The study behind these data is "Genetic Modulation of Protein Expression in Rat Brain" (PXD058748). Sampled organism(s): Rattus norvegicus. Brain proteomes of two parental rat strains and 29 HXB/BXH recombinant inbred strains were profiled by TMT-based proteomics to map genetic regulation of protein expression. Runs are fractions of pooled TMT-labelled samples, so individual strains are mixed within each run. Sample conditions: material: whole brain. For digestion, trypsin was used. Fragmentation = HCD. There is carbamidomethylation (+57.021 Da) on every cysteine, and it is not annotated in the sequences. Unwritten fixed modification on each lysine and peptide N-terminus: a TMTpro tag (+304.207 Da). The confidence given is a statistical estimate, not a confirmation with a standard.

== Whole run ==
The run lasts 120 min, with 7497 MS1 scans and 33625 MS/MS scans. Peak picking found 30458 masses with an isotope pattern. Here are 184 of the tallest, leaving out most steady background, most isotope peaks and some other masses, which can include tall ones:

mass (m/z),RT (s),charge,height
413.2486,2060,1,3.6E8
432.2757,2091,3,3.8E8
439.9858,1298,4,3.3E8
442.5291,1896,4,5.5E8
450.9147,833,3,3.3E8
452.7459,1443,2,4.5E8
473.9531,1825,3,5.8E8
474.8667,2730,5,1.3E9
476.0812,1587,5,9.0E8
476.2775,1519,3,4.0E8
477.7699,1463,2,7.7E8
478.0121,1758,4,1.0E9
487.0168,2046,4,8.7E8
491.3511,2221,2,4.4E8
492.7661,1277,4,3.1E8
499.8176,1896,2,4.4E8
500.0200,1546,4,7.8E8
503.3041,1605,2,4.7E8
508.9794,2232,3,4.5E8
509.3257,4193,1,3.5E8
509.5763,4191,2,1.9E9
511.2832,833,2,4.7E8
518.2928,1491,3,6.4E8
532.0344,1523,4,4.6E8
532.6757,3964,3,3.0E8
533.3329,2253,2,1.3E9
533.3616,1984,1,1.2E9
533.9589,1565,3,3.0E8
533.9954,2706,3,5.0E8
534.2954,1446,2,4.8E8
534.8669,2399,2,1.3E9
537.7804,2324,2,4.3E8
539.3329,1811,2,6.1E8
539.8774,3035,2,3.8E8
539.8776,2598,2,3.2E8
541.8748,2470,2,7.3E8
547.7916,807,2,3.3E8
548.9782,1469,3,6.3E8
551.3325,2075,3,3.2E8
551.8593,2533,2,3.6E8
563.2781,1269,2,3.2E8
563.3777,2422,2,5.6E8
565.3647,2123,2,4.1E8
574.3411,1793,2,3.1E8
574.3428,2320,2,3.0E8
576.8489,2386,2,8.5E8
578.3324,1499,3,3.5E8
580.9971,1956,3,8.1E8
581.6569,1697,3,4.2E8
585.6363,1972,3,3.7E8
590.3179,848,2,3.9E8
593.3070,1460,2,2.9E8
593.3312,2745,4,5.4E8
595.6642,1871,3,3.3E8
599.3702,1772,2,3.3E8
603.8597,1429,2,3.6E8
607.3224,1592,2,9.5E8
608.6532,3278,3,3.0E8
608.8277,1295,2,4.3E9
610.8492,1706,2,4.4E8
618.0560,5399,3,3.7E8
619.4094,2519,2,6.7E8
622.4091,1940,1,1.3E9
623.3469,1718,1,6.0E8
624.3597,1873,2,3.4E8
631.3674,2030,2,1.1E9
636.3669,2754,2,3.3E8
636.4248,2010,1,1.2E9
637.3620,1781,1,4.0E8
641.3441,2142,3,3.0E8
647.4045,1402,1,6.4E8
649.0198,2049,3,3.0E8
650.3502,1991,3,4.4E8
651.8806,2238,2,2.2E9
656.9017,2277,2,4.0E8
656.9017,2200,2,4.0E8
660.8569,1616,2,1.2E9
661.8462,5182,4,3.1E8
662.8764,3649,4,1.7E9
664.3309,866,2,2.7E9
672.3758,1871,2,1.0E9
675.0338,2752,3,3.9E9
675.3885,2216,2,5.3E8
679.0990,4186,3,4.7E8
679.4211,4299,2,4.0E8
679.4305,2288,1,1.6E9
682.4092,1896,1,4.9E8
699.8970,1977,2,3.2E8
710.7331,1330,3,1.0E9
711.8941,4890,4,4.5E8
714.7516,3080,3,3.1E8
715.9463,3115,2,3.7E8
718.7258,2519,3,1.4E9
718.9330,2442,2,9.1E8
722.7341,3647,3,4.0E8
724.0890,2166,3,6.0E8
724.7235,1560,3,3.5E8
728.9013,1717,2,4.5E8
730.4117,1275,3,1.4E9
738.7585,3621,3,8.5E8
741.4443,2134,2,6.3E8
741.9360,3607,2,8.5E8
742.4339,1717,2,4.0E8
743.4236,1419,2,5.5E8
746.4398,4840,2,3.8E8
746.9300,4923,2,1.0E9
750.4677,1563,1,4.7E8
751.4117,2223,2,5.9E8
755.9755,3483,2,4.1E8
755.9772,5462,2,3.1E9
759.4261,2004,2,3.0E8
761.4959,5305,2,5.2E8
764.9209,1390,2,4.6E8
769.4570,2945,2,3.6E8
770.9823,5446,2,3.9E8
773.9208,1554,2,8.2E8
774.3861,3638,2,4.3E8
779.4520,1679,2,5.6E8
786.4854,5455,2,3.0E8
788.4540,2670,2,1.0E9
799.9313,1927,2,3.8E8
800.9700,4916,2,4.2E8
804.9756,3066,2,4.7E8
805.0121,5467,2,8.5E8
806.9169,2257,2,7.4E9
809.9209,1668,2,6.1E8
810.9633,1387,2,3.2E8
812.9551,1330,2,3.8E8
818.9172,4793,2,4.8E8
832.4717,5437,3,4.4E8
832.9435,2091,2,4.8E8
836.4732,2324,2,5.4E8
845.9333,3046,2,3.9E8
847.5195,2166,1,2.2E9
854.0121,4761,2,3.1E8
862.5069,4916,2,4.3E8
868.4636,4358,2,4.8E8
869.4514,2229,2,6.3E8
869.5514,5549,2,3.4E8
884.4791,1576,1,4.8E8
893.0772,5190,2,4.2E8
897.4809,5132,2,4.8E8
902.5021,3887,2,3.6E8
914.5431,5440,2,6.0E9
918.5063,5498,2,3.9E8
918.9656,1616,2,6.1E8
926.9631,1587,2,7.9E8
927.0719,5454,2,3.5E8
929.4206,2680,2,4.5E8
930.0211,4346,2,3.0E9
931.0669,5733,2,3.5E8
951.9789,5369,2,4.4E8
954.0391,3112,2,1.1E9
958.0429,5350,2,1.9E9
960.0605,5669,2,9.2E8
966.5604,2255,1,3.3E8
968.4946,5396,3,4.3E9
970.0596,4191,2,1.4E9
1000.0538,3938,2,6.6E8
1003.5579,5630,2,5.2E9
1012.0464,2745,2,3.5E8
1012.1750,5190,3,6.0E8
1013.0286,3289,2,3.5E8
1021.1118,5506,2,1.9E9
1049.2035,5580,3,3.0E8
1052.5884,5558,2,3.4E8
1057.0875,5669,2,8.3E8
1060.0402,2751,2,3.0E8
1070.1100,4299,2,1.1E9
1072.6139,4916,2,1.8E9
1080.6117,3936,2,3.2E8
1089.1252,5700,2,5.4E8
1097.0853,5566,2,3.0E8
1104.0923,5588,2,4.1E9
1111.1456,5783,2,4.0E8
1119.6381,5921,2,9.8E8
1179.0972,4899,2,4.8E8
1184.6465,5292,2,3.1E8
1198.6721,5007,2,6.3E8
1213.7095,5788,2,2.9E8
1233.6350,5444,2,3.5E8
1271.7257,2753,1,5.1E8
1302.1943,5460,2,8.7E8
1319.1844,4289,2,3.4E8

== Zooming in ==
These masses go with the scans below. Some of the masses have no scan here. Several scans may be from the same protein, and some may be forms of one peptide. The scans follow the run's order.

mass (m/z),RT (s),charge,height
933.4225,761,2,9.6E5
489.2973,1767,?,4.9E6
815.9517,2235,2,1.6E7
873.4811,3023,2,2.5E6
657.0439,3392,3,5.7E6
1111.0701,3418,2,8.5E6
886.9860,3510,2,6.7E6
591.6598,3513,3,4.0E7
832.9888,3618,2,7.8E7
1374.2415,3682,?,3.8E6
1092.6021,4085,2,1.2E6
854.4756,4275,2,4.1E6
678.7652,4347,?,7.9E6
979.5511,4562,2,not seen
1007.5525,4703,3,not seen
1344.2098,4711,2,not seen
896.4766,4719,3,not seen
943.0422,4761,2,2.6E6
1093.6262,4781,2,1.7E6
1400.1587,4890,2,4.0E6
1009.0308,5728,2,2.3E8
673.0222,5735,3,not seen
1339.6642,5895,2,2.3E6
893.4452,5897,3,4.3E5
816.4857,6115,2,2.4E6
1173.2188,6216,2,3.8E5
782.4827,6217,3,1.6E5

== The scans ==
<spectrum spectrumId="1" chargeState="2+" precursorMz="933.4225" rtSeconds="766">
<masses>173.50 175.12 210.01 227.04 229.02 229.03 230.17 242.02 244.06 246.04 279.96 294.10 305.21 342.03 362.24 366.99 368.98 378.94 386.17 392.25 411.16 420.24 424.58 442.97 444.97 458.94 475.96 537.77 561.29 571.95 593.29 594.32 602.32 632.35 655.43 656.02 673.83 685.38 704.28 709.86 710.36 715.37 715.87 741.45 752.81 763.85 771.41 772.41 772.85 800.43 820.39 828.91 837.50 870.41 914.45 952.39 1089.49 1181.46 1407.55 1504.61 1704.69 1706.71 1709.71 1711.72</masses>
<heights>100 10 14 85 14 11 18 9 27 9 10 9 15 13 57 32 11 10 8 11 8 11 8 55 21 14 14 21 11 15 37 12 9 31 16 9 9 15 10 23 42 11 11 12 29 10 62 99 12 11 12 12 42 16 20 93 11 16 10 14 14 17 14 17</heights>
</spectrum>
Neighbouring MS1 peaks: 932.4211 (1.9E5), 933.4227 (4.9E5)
Top candidate: GPPEGGDGGGCGSGTGSR 0.90
Peak annotations: y11 952.39, b1 362.24, y17(2+) 752.81, b7 914.45, y14 1181.46, b4 685.38, intact tag 305.21, y17 1504.61, y1 175.12, y16 1407.55, y16(2+) 704.28, y9-17(2+) 411.16

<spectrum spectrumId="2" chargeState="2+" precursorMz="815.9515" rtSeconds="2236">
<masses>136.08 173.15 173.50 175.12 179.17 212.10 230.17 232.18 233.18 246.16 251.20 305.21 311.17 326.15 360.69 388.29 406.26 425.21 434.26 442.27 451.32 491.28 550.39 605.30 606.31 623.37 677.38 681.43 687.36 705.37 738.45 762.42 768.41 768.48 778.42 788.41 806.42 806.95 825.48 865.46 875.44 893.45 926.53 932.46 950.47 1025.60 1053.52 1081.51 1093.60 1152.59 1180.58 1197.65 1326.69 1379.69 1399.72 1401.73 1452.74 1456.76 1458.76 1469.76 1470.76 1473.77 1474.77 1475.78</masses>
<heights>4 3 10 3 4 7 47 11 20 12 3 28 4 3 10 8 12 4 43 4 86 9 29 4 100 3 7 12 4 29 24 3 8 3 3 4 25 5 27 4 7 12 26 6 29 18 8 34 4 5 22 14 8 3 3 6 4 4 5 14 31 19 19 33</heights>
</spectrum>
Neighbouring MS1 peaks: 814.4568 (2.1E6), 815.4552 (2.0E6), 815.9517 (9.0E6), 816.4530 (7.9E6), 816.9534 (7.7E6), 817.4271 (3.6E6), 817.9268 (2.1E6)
Top candidate: EGDVTSGMVK 0.99
Peak annotations: b3 606.31, y1 451.32, b1 434.26, b8 1081.51, b4 705.37, b7 950.47, y2 550.39, intact tag 305.21, y5 825.48, y6 926.53, b5 806.42, y4 738.45, b9 1180.58, y7 1025.60, y9 1197.65, b6 893.45, a1 406.26, y3 681.43, b2 491.28, a8 1053.52, b6-18 875.44, a4 677.38, b7-18 932.46, a9 1152.59, precursor-18(2+) 806.95, b5-18 788.41, b4-18 687.36, a6 865.46, a5 778.42

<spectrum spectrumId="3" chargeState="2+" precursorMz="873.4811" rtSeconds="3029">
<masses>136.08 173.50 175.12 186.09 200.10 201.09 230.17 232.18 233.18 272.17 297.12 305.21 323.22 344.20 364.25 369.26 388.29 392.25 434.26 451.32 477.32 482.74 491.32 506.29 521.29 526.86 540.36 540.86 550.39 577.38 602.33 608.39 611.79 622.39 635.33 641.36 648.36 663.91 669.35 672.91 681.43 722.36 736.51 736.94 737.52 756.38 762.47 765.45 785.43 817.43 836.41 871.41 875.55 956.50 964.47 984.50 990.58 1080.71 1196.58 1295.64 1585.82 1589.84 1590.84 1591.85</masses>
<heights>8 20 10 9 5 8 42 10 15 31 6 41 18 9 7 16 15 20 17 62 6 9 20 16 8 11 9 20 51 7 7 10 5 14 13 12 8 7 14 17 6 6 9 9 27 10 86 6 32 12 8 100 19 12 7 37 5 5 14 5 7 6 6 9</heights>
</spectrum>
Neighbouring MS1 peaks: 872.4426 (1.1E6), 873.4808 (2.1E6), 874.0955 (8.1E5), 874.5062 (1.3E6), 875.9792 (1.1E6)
Top candidate: SNYSDIPDVK 0.99
Peak annotations: b5 871.41, y4 762.47, y1 451.32, y2 550.39, intact tag 305.21, b6 984.50, b1 392.25, y5 875.55, b2 506.29, b3 669.35, b8 1196.58, a3 641.36, a6 956.50, b4 756.38, imm. Y 136.08, a1 364.25, b9 1295.64, y6 990.58

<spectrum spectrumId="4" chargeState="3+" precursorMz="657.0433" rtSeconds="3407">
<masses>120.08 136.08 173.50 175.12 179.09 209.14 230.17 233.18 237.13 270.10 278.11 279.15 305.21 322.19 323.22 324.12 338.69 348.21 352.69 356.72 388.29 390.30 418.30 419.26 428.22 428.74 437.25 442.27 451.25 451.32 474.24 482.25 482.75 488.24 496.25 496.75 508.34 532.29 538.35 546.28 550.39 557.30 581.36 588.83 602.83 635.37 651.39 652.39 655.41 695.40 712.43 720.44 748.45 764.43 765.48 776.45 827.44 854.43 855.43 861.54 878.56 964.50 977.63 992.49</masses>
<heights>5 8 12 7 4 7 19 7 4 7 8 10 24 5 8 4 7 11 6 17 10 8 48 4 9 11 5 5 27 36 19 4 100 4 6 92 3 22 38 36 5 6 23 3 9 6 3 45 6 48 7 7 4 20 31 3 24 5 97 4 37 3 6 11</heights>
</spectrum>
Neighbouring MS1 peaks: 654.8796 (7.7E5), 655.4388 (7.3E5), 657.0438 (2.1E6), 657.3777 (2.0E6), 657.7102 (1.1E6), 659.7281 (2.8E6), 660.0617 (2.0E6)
Top candidate: IYNCHVLLNSK 0.99
Peak annotations: b4 855.43, b5(2+) 496.75, b3 695.40, b1 418.30, y3 652.39, y2 538.35, y5 878.56, y1 451.32, b6(2+) 546.28, y4 765.48, intact tag 305.21, a4 827.44, b2 581.36, b5 992.49, b7(2+) 602.83, YN internal 278.11, imm. Y 136.08, a1 390.30, HV-28 internal 209.14, y3-17 635.37, y6 977.63, HV internal 237.13, b5-17(2+) 488.24, y5-17 861.54, y4-17 748.45, a5 964.50

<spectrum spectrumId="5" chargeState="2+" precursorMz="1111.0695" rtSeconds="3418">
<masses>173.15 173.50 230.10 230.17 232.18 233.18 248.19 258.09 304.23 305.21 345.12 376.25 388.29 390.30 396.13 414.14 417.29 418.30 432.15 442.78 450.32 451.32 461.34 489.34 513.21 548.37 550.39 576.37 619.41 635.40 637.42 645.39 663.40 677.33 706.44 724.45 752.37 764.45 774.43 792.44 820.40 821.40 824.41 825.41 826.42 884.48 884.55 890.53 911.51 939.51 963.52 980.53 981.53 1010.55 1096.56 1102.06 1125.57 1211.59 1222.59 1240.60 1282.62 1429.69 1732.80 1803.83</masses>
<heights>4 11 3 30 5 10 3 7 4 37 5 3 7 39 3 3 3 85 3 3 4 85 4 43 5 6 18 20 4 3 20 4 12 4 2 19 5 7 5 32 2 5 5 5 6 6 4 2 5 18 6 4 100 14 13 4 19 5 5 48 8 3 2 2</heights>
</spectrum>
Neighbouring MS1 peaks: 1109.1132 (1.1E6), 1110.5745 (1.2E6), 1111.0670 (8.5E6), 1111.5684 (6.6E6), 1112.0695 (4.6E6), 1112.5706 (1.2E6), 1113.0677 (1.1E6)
Top candidate: IASSEFADDPCSSVK 0.99
Peak annotations: y6 981.53, y1 451.32, b1 418.30, b9 1240.60, b2 489.34, a1 390.30, intact tag 305.21, b5 792.44, b3 576.37, y3 637.42, b8 1125.57, y4 724.45, y2 550.39, b6 939.51, b7 1010.55, y7 1096.56, b4 663.40, y9 1282.62, PC internal 258.09, a5 764.45, y6-18 963.52, y5 884.48, a3 548.37, a6 911.51, b5-18 774.43, y8 1211.59, b9-18 1222.59, PCS internal 345.12, precursor-18(2+) 1102.06, y3-18 619.41, b4-18 645.39, a2 461.34, PC-28 internal 230.10, y10 1429.69, PCSS internal 432.15, a4 635.40, y13 1732.80, y4-18 706.44, y14 1803.83

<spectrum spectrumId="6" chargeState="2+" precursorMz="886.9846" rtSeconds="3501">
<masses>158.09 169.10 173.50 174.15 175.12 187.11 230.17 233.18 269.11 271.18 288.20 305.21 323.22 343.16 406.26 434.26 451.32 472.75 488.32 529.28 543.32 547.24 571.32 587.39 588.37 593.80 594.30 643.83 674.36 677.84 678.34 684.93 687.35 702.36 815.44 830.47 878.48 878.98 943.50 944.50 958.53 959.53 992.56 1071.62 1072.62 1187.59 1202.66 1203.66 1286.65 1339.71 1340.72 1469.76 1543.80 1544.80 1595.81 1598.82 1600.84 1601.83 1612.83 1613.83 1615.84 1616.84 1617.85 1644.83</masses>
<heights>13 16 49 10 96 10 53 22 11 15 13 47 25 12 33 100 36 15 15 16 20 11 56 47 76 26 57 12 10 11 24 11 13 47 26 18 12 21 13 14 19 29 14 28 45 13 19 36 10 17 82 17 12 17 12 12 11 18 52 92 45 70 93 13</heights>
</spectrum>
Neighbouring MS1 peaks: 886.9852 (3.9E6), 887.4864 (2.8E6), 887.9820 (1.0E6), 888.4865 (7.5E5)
Top candidate: EHMIQNEVSILR 0.99
Peak annotations: b1 434.26, y1 175.12, b2 571.32, y5 587.39, intact tag 305.21, b3 702.36, a1 406.26, y9 1071.62, b7(2+) 593.80, b4 815.44, precursor-17(2+) 13C 878.98, a2 543.32, y8 958.53, y10 1202.66, y7 830.47, y11 1339.71, b6(2+) 529.28, y4 488.32, y2-17 271.18, b5 13C 944.50, y1-17 158.09, b5 943.50, y2 288.20, precursor-17(2+) 878.48, NEV internal 343.16, b9-18(2+) 677.84, a3 674.36

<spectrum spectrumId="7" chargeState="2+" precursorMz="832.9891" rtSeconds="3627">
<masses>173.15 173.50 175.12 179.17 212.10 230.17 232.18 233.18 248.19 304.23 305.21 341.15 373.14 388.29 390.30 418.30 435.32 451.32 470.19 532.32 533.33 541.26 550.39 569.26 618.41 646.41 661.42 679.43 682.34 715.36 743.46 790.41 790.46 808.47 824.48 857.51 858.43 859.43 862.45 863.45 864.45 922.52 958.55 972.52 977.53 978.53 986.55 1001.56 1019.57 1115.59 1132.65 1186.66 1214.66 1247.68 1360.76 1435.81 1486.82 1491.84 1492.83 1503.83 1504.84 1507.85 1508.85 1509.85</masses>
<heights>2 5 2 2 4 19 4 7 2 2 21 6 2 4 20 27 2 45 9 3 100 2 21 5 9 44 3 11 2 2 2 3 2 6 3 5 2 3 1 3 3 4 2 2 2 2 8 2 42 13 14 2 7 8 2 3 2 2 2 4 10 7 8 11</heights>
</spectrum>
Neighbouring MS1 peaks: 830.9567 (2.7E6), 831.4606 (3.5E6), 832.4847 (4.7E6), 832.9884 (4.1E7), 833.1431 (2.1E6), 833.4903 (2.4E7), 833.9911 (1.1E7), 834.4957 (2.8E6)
Top candidate: IDLPNEEVK 0.99
Peak annotations: b2 533.33, y1 451.32, b3 646.41, y6 1019.57, b1 418.30, intact tag 305.21, y2 550.39, a1 390.30, y7 1132.65, b7 1115.59, y3 679.43, a3 618.41, PNEE internal 470.19, b6 986.55, y8 1247.68, b8 1214.66, PNE internal 341.15, y4 808.47, b5 857.51, PNEEV internal 569.26, y5 922.52, PN internal 212.10, y3-18 661.42, precursor-17(2+) 824.48, y4-18 790.46, y6-18 1001.56, a8 1186.66, a6 958.55, b4 743.46, NEE internal 373.14

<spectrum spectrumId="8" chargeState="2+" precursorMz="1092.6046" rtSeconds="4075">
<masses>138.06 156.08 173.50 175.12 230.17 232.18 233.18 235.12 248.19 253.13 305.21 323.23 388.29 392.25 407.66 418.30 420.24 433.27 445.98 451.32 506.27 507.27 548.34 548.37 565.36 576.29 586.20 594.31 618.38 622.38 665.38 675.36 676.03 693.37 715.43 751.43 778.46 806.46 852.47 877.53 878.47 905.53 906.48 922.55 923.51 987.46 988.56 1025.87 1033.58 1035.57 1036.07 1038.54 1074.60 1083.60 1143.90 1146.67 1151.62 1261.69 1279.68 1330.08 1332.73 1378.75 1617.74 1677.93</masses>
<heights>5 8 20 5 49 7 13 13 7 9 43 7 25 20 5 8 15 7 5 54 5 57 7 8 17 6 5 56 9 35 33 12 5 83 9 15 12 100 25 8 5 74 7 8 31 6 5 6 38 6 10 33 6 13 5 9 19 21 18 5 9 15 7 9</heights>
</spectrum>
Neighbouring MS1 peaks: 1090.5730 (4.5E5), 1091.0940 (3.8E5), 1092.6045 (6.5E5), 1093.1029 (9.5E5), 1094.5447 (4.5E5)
Top candidate: SDSVLVQIDATEGNK 0.99
Peak annotations: b5 806.46, b4 693.37, b6 905.53, b2 507.27, b3 594.31, y1 451.32, intact tag 305.21, b7 1033.58, y3 622.38, y7 1038.54, a4 665.38, y6 923.51, y5 852.47, b9 1261.69, b1 392.25, y8 1151.62, y9 1279.68, y2 565.36, y4 751.43, y10 1378.75, precursor-18(2+) 1083.60, b4-18 675.36, a5 778.46, b8 1146.67, b10 1332.73, y13 1677.93, a6 877.53, y6-17 906.48, b3-18 576.29

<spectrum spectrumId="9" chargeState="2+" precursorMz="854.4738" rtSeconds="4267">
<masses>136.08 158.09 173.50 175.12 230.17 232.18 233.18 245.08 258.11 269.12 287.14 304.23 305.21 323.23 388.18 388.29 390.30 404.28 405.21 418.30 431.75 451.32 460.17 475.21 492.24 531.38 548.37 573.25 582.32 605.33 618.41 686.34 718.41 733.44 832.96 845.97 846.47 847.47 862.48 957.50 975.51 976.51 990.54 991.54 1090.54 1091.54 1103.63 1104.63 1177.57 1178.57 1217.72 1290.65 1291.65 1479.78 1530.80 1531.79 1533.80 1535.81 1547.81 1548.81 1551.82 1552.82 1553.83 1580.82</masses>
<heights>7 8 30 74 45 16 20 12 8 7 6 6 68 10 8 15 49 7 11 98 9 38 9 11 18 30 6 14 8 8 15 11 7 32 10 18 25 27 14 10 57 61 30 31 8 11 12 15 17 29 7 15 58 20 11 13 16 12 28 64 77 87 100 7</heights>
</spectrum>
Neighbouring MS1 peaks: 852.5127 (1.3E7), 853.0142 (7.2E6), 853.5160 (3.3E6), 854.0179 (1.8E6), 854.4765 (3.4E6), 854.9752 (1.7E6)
Top candidate: ILSDEQLLSTER 0.99
Peak annotations: b1 418.30, y1 175.12, intact tag 305.21, y8 13C 976.51, y8 975.51, a1 390.30, b4 733.44, b6 13C 991.54, b2 531.38, b6 990.54, y7 13C 847.47, y7 846.47, y4 492.24, y10 1177.57, b3 618.41, b7 13C 1104.63, y11 1290.65, b5 862.48, b7 1103.63, y3 405.21, y4-17 475.21, y8-18 957.50, SDEQ internal 460.17, y1-17 158.09, y5 605.33, y3-17 388.18, y9 1090.54, y6 718.41, y2-17 287.14

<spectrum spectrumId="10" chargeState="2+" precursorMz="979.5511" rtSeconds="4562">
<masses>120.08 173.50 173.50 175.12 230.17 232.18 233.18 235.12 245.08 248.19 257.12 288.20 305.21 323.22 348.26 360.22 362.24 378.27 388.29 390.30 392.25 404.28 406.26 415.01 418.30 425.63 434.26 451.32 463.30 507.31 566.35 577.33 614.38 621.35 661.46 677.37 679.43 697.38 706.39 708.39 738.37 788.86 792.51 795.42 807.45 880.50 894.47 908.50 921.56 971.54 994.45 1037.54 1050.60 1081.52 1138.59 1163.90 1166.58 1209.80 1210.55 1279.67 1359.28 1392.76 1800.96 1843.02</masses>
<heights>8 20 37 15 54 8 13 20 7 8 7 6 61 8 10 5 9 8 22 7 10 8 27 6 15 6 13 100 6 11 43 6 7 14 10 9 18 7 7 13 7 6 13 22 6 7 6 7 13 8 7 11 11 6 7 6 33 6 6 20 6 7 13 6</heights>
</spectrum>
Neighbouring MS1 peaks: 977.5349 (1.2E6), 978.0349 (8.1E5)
Top candidate: TTNSSLEEIIDK 0.99
Peak annotations: y1 451.32, intact tag 305.21, y2 566.35, b8 1166.58, b1 406.26, b5 795.42, b9 1279.67, y3 679.43, b3 621.35, b4 708.39, y5 921.56, y4 792.51, b7 1037.54, b2 507.31, y6 1050.60, a1 378.27, a6 880.50, b6 908.50, b10 1392.76, a8 1138.59

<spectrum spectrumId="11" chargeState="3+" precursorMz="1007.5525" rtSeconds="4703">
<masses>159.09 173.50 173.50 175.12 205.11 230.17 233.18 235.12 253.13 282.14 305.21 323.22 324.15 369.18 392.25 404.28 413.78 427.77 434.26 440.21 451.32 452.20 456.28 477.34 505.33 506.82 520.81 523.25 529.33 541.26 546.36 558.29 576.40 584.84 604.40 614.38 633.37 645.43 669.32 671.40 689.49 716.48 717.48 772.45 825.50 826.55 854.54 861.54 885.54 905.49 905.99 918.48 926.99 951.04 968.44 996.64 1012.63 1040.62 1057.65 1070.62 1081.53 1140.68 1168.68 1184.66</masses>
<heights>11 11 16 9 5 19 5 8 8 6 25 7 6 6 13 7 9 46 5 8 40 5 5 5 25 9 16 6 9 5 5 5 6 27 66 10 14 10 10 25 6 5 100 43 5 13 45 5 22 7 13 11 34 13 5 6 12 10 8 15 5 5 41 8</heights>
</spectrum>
Top candidate: SIVIHWQPPSSATQNGQITGYK 0.99
Peak annotations: b4 717.48, b3 604.40, b5(2+) 427.77, b5 854.54, y4 772.45, b7 1168.68, y1 451.32, y15(2+) 926.99, b7(2+) 584.84, y3 671.40, b2 505.33, intact tag 305.21, y5 885.54, b6(2+) 520.81, y7 1070.62, b8(2+) 633.37, a5 826.55, b1 392.25, a6 1012.63, imm. W 159.09, y15-17(2+) 918.48, y2 614.38, b6 1040.62, y8 1184.66, PPSSA internal 440.21, HW internal 324.15, a4 689.49, PPS internal 282.14, PPSS internal 369.18, a3 576.40, PPSSAT internal 541.26, a2 477.34, HWQ internal 452.20, a7 1140.68

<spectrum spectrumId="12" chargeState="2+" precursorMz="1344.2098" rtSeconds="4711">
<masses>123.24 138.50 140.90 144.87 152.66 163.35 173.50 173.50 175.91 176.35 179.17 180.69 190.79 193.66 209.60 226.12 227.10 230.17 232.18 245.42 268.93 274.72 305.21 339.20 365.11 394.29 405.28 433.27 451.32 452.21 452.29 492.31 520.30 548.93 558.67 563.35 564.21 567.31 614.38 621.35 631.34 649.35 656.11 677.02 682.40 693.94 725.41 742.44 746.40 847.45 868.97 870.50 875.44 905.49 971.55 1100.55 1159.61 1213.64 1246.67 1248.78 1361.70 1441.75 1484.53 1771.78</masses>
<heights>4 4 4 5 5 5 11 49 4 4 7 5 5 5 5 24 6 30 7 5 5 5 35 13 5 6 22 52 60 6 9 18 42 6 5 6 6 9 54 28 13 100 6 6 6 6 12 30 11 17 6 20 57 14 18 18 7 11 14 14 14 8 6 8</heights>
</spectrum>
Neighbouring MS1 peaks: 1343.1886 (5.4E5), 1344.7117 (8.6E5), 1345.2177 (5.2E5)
Top candidate: QSEPEPQILDFQTQQYK 0.99
Peak annotations: b3 649.35, y1 451.32, b5 875.44, y2 614.38, b1 433.27, b2 520.30, intact tag 305.21, y3 742.44, a3 621.35, PQ internal 226.12, a1 405.28, y4 870.50, b7 1100.55, a2 492.31, y5 971.55, a5 847.45, y7 1246.67, y8 1361.70, PQI internal 339.20, b3-18 631.34, y3-17 725.41, b8 1213.64, b4 746.40, PQIL internal 452.29, PQILD internal 567.31, b10 1441.75, PEPQ internal 452.21, EP internal 227.10

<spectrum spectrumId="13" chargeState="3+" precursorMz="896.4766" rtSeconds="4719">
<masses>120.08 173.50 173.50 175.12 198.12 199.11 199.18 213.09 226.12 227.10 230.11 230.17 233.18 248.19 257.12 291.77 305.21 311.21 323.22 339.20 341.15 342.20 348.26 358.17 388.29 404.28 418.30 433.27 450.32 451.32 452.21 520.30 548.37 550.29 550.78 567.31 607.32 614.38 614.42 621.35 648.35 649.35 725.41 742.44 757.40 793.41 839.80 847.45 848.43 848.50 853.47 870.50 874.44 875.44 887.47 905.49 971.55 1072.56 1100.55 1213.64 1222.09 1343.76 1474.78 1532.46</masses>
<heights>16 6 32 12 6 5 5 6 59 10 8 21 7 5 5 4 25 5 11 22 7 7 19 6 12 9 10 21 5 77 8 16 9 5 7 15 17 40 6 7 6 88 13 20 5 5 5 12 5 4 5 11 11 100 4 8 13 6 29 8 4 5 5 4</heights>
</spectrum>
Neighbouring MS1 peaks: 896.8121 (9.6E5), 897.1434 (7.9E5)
Same neutral mass as scan 12, at another charge and at about the same time. The peaks in common include scan 12's b5, b7, b8, y1, y2, y3, y4 and y5.
Top candidate: QSEPEPQILDFQTQQYK 0.99
Peak annotations: b5 875.44, b3 649.35, y1 451.32, PQ internal 226.12, y2 614.38, b7 1100.55, intact tag 305.21, PQI internal 339.20, b1 433.27, y3 742.44, imm. F 120.08, b2 520.30, PQILD internal 567.31, y5 971.55, y3-17 725.41, a5 847.45, y4 870.50, EP internal 227.10, QT internal 230.11, PEPQ internal 452.21, b8 1213.64, ILD internal 342.20, a3 621.35, PQ-28 internal 198.12, QTQ internal 358.17, a7 1072.56, y9 1474.78, QQ internal 257.12, y4-17 853.47, EP-28 internal 199.11

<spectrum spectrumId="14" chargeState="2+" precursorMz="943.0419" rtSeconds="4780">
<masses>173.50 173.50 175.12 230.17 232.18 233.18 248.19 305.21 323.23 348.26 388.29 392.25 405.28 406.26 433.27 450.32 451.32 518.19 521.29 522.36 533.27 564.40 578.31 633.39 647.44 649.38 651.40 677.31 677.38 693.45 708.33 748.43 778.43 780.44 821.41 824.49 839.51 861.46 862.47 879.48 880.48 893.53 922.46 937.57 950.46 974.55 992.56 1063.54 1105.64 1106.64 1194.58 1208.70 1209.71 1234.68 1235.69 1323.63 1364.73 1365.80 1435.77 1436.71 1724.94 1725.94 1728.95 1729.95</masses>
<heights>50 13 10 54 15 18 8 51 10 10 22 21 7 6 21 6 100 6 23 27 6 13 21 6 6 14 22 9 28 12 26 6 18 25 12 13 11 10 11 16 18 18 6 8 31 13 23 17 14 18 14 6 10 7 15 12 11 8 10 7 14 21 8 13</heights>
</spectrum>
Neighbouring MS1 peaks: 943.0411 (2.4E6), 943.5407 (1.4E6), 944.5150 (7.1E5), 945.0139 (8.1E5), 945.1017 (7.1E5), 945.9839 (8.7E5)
Top candidate: SEGVTTILEEAK 0.99
Peak annotations: y1 451.32, intact tag 305.21, b4 677.38, y2 522.36, y4 780.44, b2 521.29, b7 992.56, y3 651.40, b3 578.31, b1 392.25, y5 893.53, b5 778.43, b6 13C 880.48, b8 13C 1106.64, b6 879.48, b8 1105.64, a4 649.38, b7-18 974.55, b6-18 13C 862.47, b6-18 861.46, b9 1234.68, y3-18 633.39, y8 1208.70

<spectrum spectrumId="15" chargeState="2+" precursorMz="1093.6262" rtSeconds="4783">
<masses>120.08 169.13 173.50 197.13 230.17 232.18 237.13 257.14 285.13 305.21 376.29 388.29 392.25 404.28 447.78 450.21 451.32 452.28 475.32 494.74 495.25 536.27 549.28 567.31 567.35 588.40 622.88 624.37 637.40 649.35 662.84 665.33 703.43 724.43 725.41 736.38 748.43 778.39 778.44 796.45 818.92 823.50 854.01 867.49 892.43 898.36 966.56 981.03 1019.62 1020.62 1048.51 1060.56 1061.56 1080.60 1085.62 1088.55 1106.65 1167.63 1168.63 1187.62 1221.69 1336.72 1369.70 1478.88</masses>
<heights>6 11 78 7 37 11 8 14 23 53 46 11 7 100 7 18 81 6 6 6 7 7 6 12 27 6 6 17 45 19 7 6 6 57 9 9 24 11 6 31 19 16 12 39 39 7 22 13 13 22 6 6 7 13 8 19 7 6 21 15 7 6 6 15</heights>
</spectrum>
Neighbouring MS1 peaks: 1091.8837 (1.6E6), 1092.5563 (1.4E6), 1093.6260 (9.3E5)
Top candidate: VYGTAAVNSPVVSWK 0.99
Peak annotations: b1 404.28, y1 451.32, y3 724.43, intact tag 305.21, a1 376.29, y2 637.40, b6 867.49, b5 796.45, b2 567.35, b7 966.56, b3 624.37, y4 823.50, y6 1019.62, b8 1080.60, PV-28 internal 169.13, b4 725.41, PV internal 197.13, y7 1106.65, b5-18 778.44, b9 1167.63

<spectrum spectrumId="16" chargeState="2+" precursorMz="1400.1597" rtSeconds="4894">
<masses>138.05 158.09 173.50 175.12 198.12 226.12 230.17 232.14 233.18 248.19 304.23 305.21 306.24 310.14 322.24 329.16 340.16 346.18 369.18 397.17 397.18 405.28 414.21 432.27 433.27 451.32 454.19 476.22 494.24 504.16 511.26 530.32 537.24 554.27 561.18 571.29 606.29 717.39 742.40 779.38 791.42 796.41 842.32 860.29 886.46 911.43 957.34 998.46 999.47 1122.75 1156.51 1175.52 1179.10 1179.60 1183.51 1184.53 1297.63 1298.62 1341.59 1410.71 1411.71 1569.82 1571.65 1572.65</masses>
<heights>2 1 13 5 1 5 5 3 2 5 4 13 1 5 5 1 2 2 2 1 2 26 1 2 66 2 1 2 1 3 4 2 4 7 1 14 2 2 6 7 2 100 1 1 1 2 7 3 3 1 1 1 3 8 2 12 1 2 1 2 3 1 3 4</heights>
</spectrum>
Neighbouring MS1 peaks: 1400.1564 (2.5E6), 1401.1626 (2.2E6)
Top candidate: QPPDSGPMCDLLWSDPQPQNGR 0.99
Peak annotations: y7 796.41, b1 433.27, a1 405.28, y5 571.29, intact tag 305.21, y7-17 779.38, y5-17 554.27, b4 742.40, PPD internal 310.14, PQ internal 226.12, y1 175.12, y9 13C 999.47, y9 998.46, PMCD internal 504.16, y2 232.14, b2 530.32, y3 346.18, PQN internal 340.16, PQNG internal 397.18, y8 911.43, y11 13C 1298.62, y12 1410.71, y21-17(2+) 1175.52, y1-17 158.09, PPDS internal 397.17, y3-17 329.16, y11 1297.63, b6 886.46, PPDSG internal 454.19, PQ-28 internal 198.12

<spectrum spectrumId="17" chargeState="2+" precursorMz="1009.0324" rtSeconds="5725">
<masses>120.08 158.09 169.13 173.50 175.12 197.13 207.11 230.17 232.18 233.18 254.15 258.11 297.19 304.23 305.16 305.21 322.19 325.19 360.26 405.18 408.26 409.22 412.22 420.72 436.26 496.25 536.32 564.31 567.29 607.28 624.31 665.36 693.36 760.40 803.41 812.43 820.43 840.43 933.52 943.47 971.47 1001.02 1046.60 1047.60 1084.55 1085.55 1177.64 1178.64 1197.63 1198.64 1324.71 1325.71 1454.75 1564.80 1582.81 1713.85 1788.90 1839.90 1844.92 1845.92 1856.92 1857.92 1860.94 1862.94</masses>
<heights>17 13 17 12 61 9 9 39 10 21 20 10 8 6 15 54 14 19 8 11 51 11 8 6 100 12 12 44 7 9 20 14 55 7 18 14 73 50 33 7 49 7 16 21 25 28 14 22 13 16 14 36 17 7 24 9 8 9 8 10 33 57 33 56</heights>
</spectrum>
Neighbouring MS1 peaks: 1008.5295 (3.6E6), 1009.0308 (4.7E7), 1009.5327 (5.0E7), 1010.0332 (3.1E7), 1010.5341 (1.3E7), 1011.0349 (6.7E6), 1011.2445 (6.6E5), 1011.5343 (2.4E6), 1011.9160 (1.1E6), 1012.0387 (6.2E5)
Top candidate: MQEFMILPVGASSFR 0.99
Peak annotations: b1 436.26, y8 820.43, y1 175.12, b3 693.36, intact tag 305.21, a1 408.26, b4 840.43, b5 971.47, b2 564.31, y9 933.52, b6 13C 1085.55, b6 1084.55, PVG internal 254.15, y6 624.31, PVGA internal 325.19, y8-17 803.41, imm. F 120.08, PV-28 internal 169.13, y10 1046.60, b7 13C 1198.64, y2-17 305.16, y11 1177.64, a3 665.36, y2 322.19, a4 812.43, y12 1324.71, y1-17 158.09, b7 1197.63, y4 496.25, a2 536.32, y3 409.22, QEF internal 405.18, QE internal 258.11, y6-17 607.28, PV internal 197.13, PVGAS internal 412.22, y5 567.29, a5 943.47, y14-17 1564.80

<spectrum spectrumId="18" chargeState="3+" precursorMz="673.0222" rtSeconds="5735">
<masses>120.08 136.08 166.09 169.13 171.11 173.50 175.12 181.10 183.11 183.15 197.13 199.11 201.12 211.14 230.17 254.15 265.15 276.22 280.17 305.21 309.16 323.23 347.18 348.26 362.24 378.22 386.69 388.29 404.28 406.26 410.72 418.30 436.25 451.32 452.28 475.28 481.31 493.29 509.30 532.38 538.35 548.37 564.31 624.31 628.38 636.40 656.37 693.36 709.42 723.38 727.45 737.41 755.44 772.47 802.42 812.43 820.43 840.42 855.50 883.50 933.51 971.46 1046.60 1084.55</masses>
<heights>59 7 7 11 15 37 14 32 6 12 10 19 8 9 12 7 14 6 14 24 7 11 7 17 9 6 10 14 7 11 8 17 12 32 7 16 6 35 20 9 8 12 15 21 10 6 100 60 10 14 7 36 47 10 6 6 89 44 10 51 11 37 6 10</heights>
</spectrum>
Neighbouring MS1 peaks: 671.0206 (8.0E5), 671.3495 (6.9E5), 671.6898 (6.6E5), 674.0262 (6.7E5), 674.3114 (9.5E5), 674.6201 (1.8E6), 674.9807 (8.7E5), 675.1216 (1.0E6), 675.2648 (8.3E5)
The same neutral mass as scan 17, at another charge and at about the same time. Recurring here: that scan's b4, b5, b6, y1, y6, y8, y9 and y10.
Top candidate: MQEFMILPVGASSFR 0.99
Peak annotations: y8 820.43, b3 693.36, imm. F 120.08, b4 840.42, b5 971.46, intact tag 305.21, y6 624.31, b2 564.31, y1 175.12, y7 723.38, b1 436.25, y9 933.51, b6 1084.55, y8(2+) 410.72, PVG internal 254.15, y8-18 802.42, a4 812.43, y10 1046.60

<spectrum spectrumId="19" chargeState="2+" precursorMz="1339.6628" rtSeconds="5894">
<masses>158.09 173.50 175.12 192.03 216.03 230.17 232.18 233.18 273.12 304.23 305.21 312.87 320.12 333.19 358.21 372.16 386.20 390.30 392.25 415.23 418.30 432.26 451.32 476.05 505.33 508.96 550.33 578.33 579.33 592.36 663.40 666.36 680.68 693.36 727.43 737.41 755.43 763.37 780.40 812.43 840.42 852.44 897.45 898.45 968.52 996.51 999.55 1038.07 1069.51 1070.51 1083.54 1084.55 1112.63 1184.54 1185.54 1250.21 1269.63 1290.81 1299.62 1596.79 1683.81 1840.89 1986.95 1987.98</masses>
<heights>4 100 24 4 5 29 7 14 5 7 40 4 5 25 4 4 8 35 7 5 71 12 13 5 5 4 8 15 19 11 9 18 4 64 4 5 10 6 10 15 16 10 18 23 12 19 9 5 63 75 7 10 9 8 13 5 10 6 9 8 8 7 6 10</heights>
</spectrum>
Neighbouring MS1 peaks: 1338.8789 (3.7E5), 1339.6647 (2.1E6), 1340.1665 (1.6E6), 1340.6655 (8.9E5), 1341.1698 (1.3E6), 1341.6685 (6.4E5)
Top candidate: LCDFGVSGQLIDSMANSFVGTR 0.99
Peak annotations: y10 13C 1070.51, b1 418.30, b3 693.36, y10 1069.51, intact tag 305.21, a1 390.30, y3 333.19, y1 175.12, b6 996.51, y5 579.33, b5 897.45, y6 666.36, b4 840.42, b2 578.33, a4 812.43, y4 432.26, a6 968.52, y7 780.40, SGQL internal 386.20, y11 1184.54, a2 550.33, b7 1083.54, y7-17 763.37, y4-17 415.23, SGQ internal 273.12, DFG internal 320.12, y1-17 158.09

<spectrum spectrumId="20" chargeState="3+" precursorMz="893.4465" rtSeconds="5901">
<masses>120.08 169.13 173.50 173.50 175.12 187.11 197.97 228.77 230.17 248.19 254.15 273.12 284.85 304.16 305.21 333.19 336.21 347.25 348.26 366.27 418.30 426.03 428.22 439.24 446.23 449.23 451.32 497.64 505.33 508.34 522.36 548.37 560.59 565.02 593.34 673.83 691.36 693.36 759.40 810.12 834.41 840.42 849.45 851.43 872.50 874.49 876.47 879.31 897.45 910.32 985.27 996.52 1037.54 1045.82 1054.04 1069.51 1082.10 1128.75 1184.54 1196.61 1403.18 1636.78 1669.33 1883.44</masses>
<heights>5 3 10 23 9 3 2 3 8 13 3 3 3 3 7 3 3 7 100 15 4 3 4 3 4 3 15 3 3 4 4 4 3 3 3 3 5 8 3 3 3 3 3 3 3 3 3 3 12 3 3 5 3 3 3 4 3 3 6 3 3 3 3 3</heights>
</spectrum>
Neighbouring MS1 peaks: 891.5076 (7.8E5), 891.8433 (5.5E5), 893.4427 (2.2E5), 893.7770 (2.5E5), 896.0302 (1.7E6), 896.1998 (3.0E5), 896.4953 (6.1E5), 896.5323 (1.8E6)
The same neutral mass as scan 19, in a different charge state and at about the same time. Shared peaks include scan 19's b3, b4, b5, b6, y1, y3, y10 and y11.
Top candidate: LCDFGVSGQLIDSMANSFVGTR 0.90
Peak annotations: b5 897.45, y1 175.12, b3 693.36, intact tag 305.21, y11 1184.54, imm. F 120.08, b6 996.52, b1 418.30, y10 1069.51, y8 851.43, y3 333.19, b4 840.42, y8-17 834.41

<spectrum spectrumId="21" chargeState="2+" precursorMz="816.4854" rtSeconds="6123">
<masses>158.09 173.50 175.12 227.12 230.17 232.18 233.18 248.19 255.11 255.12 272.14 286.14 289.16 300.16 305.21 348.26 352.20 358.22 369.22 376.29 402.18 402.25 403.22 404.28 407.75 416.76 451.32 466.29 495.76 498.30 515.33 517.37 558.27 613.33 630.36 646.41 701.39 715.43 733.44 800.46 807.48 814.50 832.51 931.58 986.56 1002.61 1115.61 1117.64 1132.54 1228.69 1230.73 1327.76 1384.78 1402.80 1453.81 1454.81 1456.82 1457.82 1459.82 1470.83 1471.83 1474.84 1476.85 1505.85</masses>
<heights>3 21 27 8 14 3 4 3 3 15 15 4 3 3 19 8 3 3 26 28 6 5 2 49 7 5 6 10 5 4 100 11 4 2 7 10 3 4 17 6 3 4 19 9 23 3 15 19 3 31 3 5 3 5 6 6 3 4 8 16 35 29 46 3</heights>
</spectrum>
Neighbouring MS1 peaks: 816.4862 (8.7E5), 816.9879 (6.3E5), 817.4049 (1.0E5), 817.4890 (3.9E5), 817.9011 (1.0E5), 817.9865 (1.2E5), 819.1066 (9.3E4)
Top candidate: VLESVVADLLNR 0.99
Peak annotations: y4 515.33, b1 404.28, y11 1228.69, a1 376.29, y1 175.12, y9 986.56, b5 832.51, b8 1117.64, intact tag 305.21, b4 733.44, y2-17 272.14, y10 1115.61, b2 517.37, b3 646.41, b6 931.58, y5 630.36, y7 800.46, y3 402.25, b4-18 715.43, b5-18 814.50, y4-17 498.30, VAD internal 286.14, y1-17 158.09, y6 701.39, precursor-18(2+) 807.48, b7 1002.61, y2 289.16, ADL internal 300.16, b9 1230.73, y5-17 613.33

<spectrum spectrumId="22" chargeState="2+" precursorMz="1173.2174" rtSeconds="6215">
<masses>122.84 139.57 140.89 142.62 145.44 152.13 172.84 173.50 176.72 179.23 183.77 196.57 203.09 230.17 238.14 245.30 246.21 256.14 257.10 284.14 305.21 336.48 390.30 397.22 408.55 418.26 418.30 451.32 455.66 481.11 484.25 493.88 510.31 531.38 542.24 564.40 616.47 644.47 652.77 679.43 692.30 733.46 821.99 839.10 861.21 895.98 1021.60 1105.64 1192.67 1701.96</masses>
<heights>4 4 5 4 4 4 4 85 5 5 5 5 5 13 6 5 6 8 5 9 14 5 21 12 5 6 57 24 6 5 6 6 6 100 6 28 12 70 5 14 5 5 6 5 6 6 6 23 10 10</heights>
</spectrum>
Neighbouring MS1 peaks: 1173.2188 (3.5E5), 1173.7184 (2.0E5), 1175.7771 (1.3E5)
Top candidate: ILIPWLLSPESLDIK 0.99
Peak annotations: b2 531.38, b3 644.47, b1 418.30, y2 564.40, y1 451.32, y7 1105.64, a1 390.30, intact tag 305.21, y3 679.43, IPW internal 397.22, a3 616.47, y8 1192.67, y12 1701.96, PW internal 284.14, PW-28 internal 256.14, LIPW internal 510.31, PESLD internal 542.24

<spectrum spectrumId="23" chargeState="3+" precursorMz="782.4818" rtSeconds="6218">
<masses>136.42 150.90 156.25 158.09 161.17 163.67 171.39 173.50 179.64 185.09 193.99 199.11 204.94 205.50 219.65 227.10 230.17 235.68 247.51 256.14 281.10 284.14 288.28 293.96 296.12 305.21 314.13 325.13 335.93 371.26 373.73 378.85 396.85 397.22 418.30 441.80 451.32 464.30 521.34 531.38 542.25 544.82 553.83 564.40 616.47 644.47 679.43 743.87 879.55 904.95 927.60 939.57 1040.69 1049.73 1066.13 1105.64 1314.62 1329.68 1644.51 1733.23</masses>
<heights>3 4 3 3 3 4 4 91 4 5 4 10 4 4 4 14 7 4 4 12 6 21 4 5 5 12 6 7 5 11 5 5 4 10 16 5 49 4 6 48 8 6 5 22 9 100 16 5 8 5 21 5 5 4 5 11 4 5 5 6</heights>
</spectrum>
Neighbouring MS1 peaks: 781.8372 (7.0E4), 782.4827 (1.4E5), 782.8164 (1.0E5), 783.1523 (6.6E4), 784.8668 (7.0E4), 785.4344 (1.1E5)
Same neutral mass as scan 22, at another charge and at about the same time. The peaks in common include that scan's b1, b2, b3, y1, y2, y3 and y7.
Top candidate: ILIPWLLSPESLDIK 0.99
Peak annotations: b3 644.47, y1 451.32, b2 531.38, y2 564.40, PW internal 284.14, b5 927.60, y3 679.43, b1 418.30, PE internal 227.10, PW-28 internal 256.14, intact tag 305.21, y7 1105.64, IPW internal 397.22, PE-28 internal 199.11, a3 616.47, PESLD internal 542.25, y5 879.55, SPE internal 314.13, b6 1040.69, SP internal 185.09, SPE-18 internal 296.12

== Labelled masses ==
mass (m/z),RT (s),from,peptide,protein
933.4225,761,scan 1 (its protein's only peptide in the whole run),GPPEGGDGGGCGSGTGSR,Abr (rests on one peptide)
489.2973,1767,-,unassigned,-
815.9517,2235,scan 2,EGDVTSGMVK,Zfr
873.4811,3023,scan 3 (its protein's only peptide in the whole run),SNYSDIPDVK,Lrrc8b (rests on one peptide)
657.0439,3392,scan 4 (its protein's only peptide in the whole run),IYNCHVLLNSK,Nit1 (rests on one peptide)
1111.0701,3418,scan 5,IASSEFADDPCSSVK,Ctnna2
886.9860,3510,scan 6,EHMIQNEVSILR,Dclk1
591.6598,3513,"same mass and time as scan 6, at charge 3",EHMIQNEVSILR,Dclk1
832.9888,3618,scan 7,IDLPNEEVK,Synj1
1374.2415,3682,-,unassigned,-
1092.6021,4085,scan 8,SDSVLVQIDATEGNK,Vps13c
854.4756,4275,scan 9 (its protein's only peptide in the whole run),ILSDEQLLSTER,Shisa6 (rests on one peptide)
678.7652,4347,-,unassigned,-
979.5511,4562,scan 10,TTNSSLEEIIDK,Vps13c
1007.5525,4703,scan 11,SIVIHWQPPSSATQNGQITGYK,Neo1
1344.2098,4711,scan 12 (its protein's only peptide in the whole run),QSEPEPQILDFQTQQYK,Acox1 (rests on one peptide)
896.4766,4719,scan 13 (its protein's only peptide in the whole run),QSEPEPQILDFQTQQYK,Acox1 (rests on one peptide)
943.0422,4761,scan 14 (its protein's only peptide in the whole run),SEGVTTILEEAK,Diaph1 (rests on one peptide)
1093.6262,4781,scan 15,VYGTAAVNSPVVSWK,Ctnna2
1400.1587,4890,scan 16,QPPDSGPMCDLLWSDPQPQNGR,Ppp5c
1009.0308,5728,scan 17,MQEFMILPVGASSFR,Eno1
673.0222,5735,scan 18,MQEFMILPVGASSFR,Eno1
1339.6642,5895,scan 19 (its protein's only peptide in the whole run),LCDFGVSGQLIDSMANSFVGTR,Map2k1 (or a close relative) (rests on one peptide)
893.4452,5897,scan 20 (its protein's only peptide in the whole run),LCDFGVSGQLIDSMANSFVGTR,Map2k1 (or a close relative) (rests on one peptide)
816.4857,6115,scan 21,VLESVVADLLNR,Vps13c
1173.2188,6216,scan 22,ILIPWLLSPESLDIK,Atl1
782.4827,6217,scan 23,ILIPWLLSPESLDIK,Atl1

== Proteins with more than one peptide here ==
- Scans 5 and 15: 2 peptides of Catenin alpha-2 (Ctnna2, A0ABK0LFY4). These scans cover residues 118-132 and 906-920 of its 966 residues.
- Scans 8, 10 and 21: 3 peptides of Vacuolar protein sorting 13 homolog C (Vps13c, A0A8I5ZMR7). These scans cover residues 2-13, 709-720 and 2495-2509 of its 3718 residues.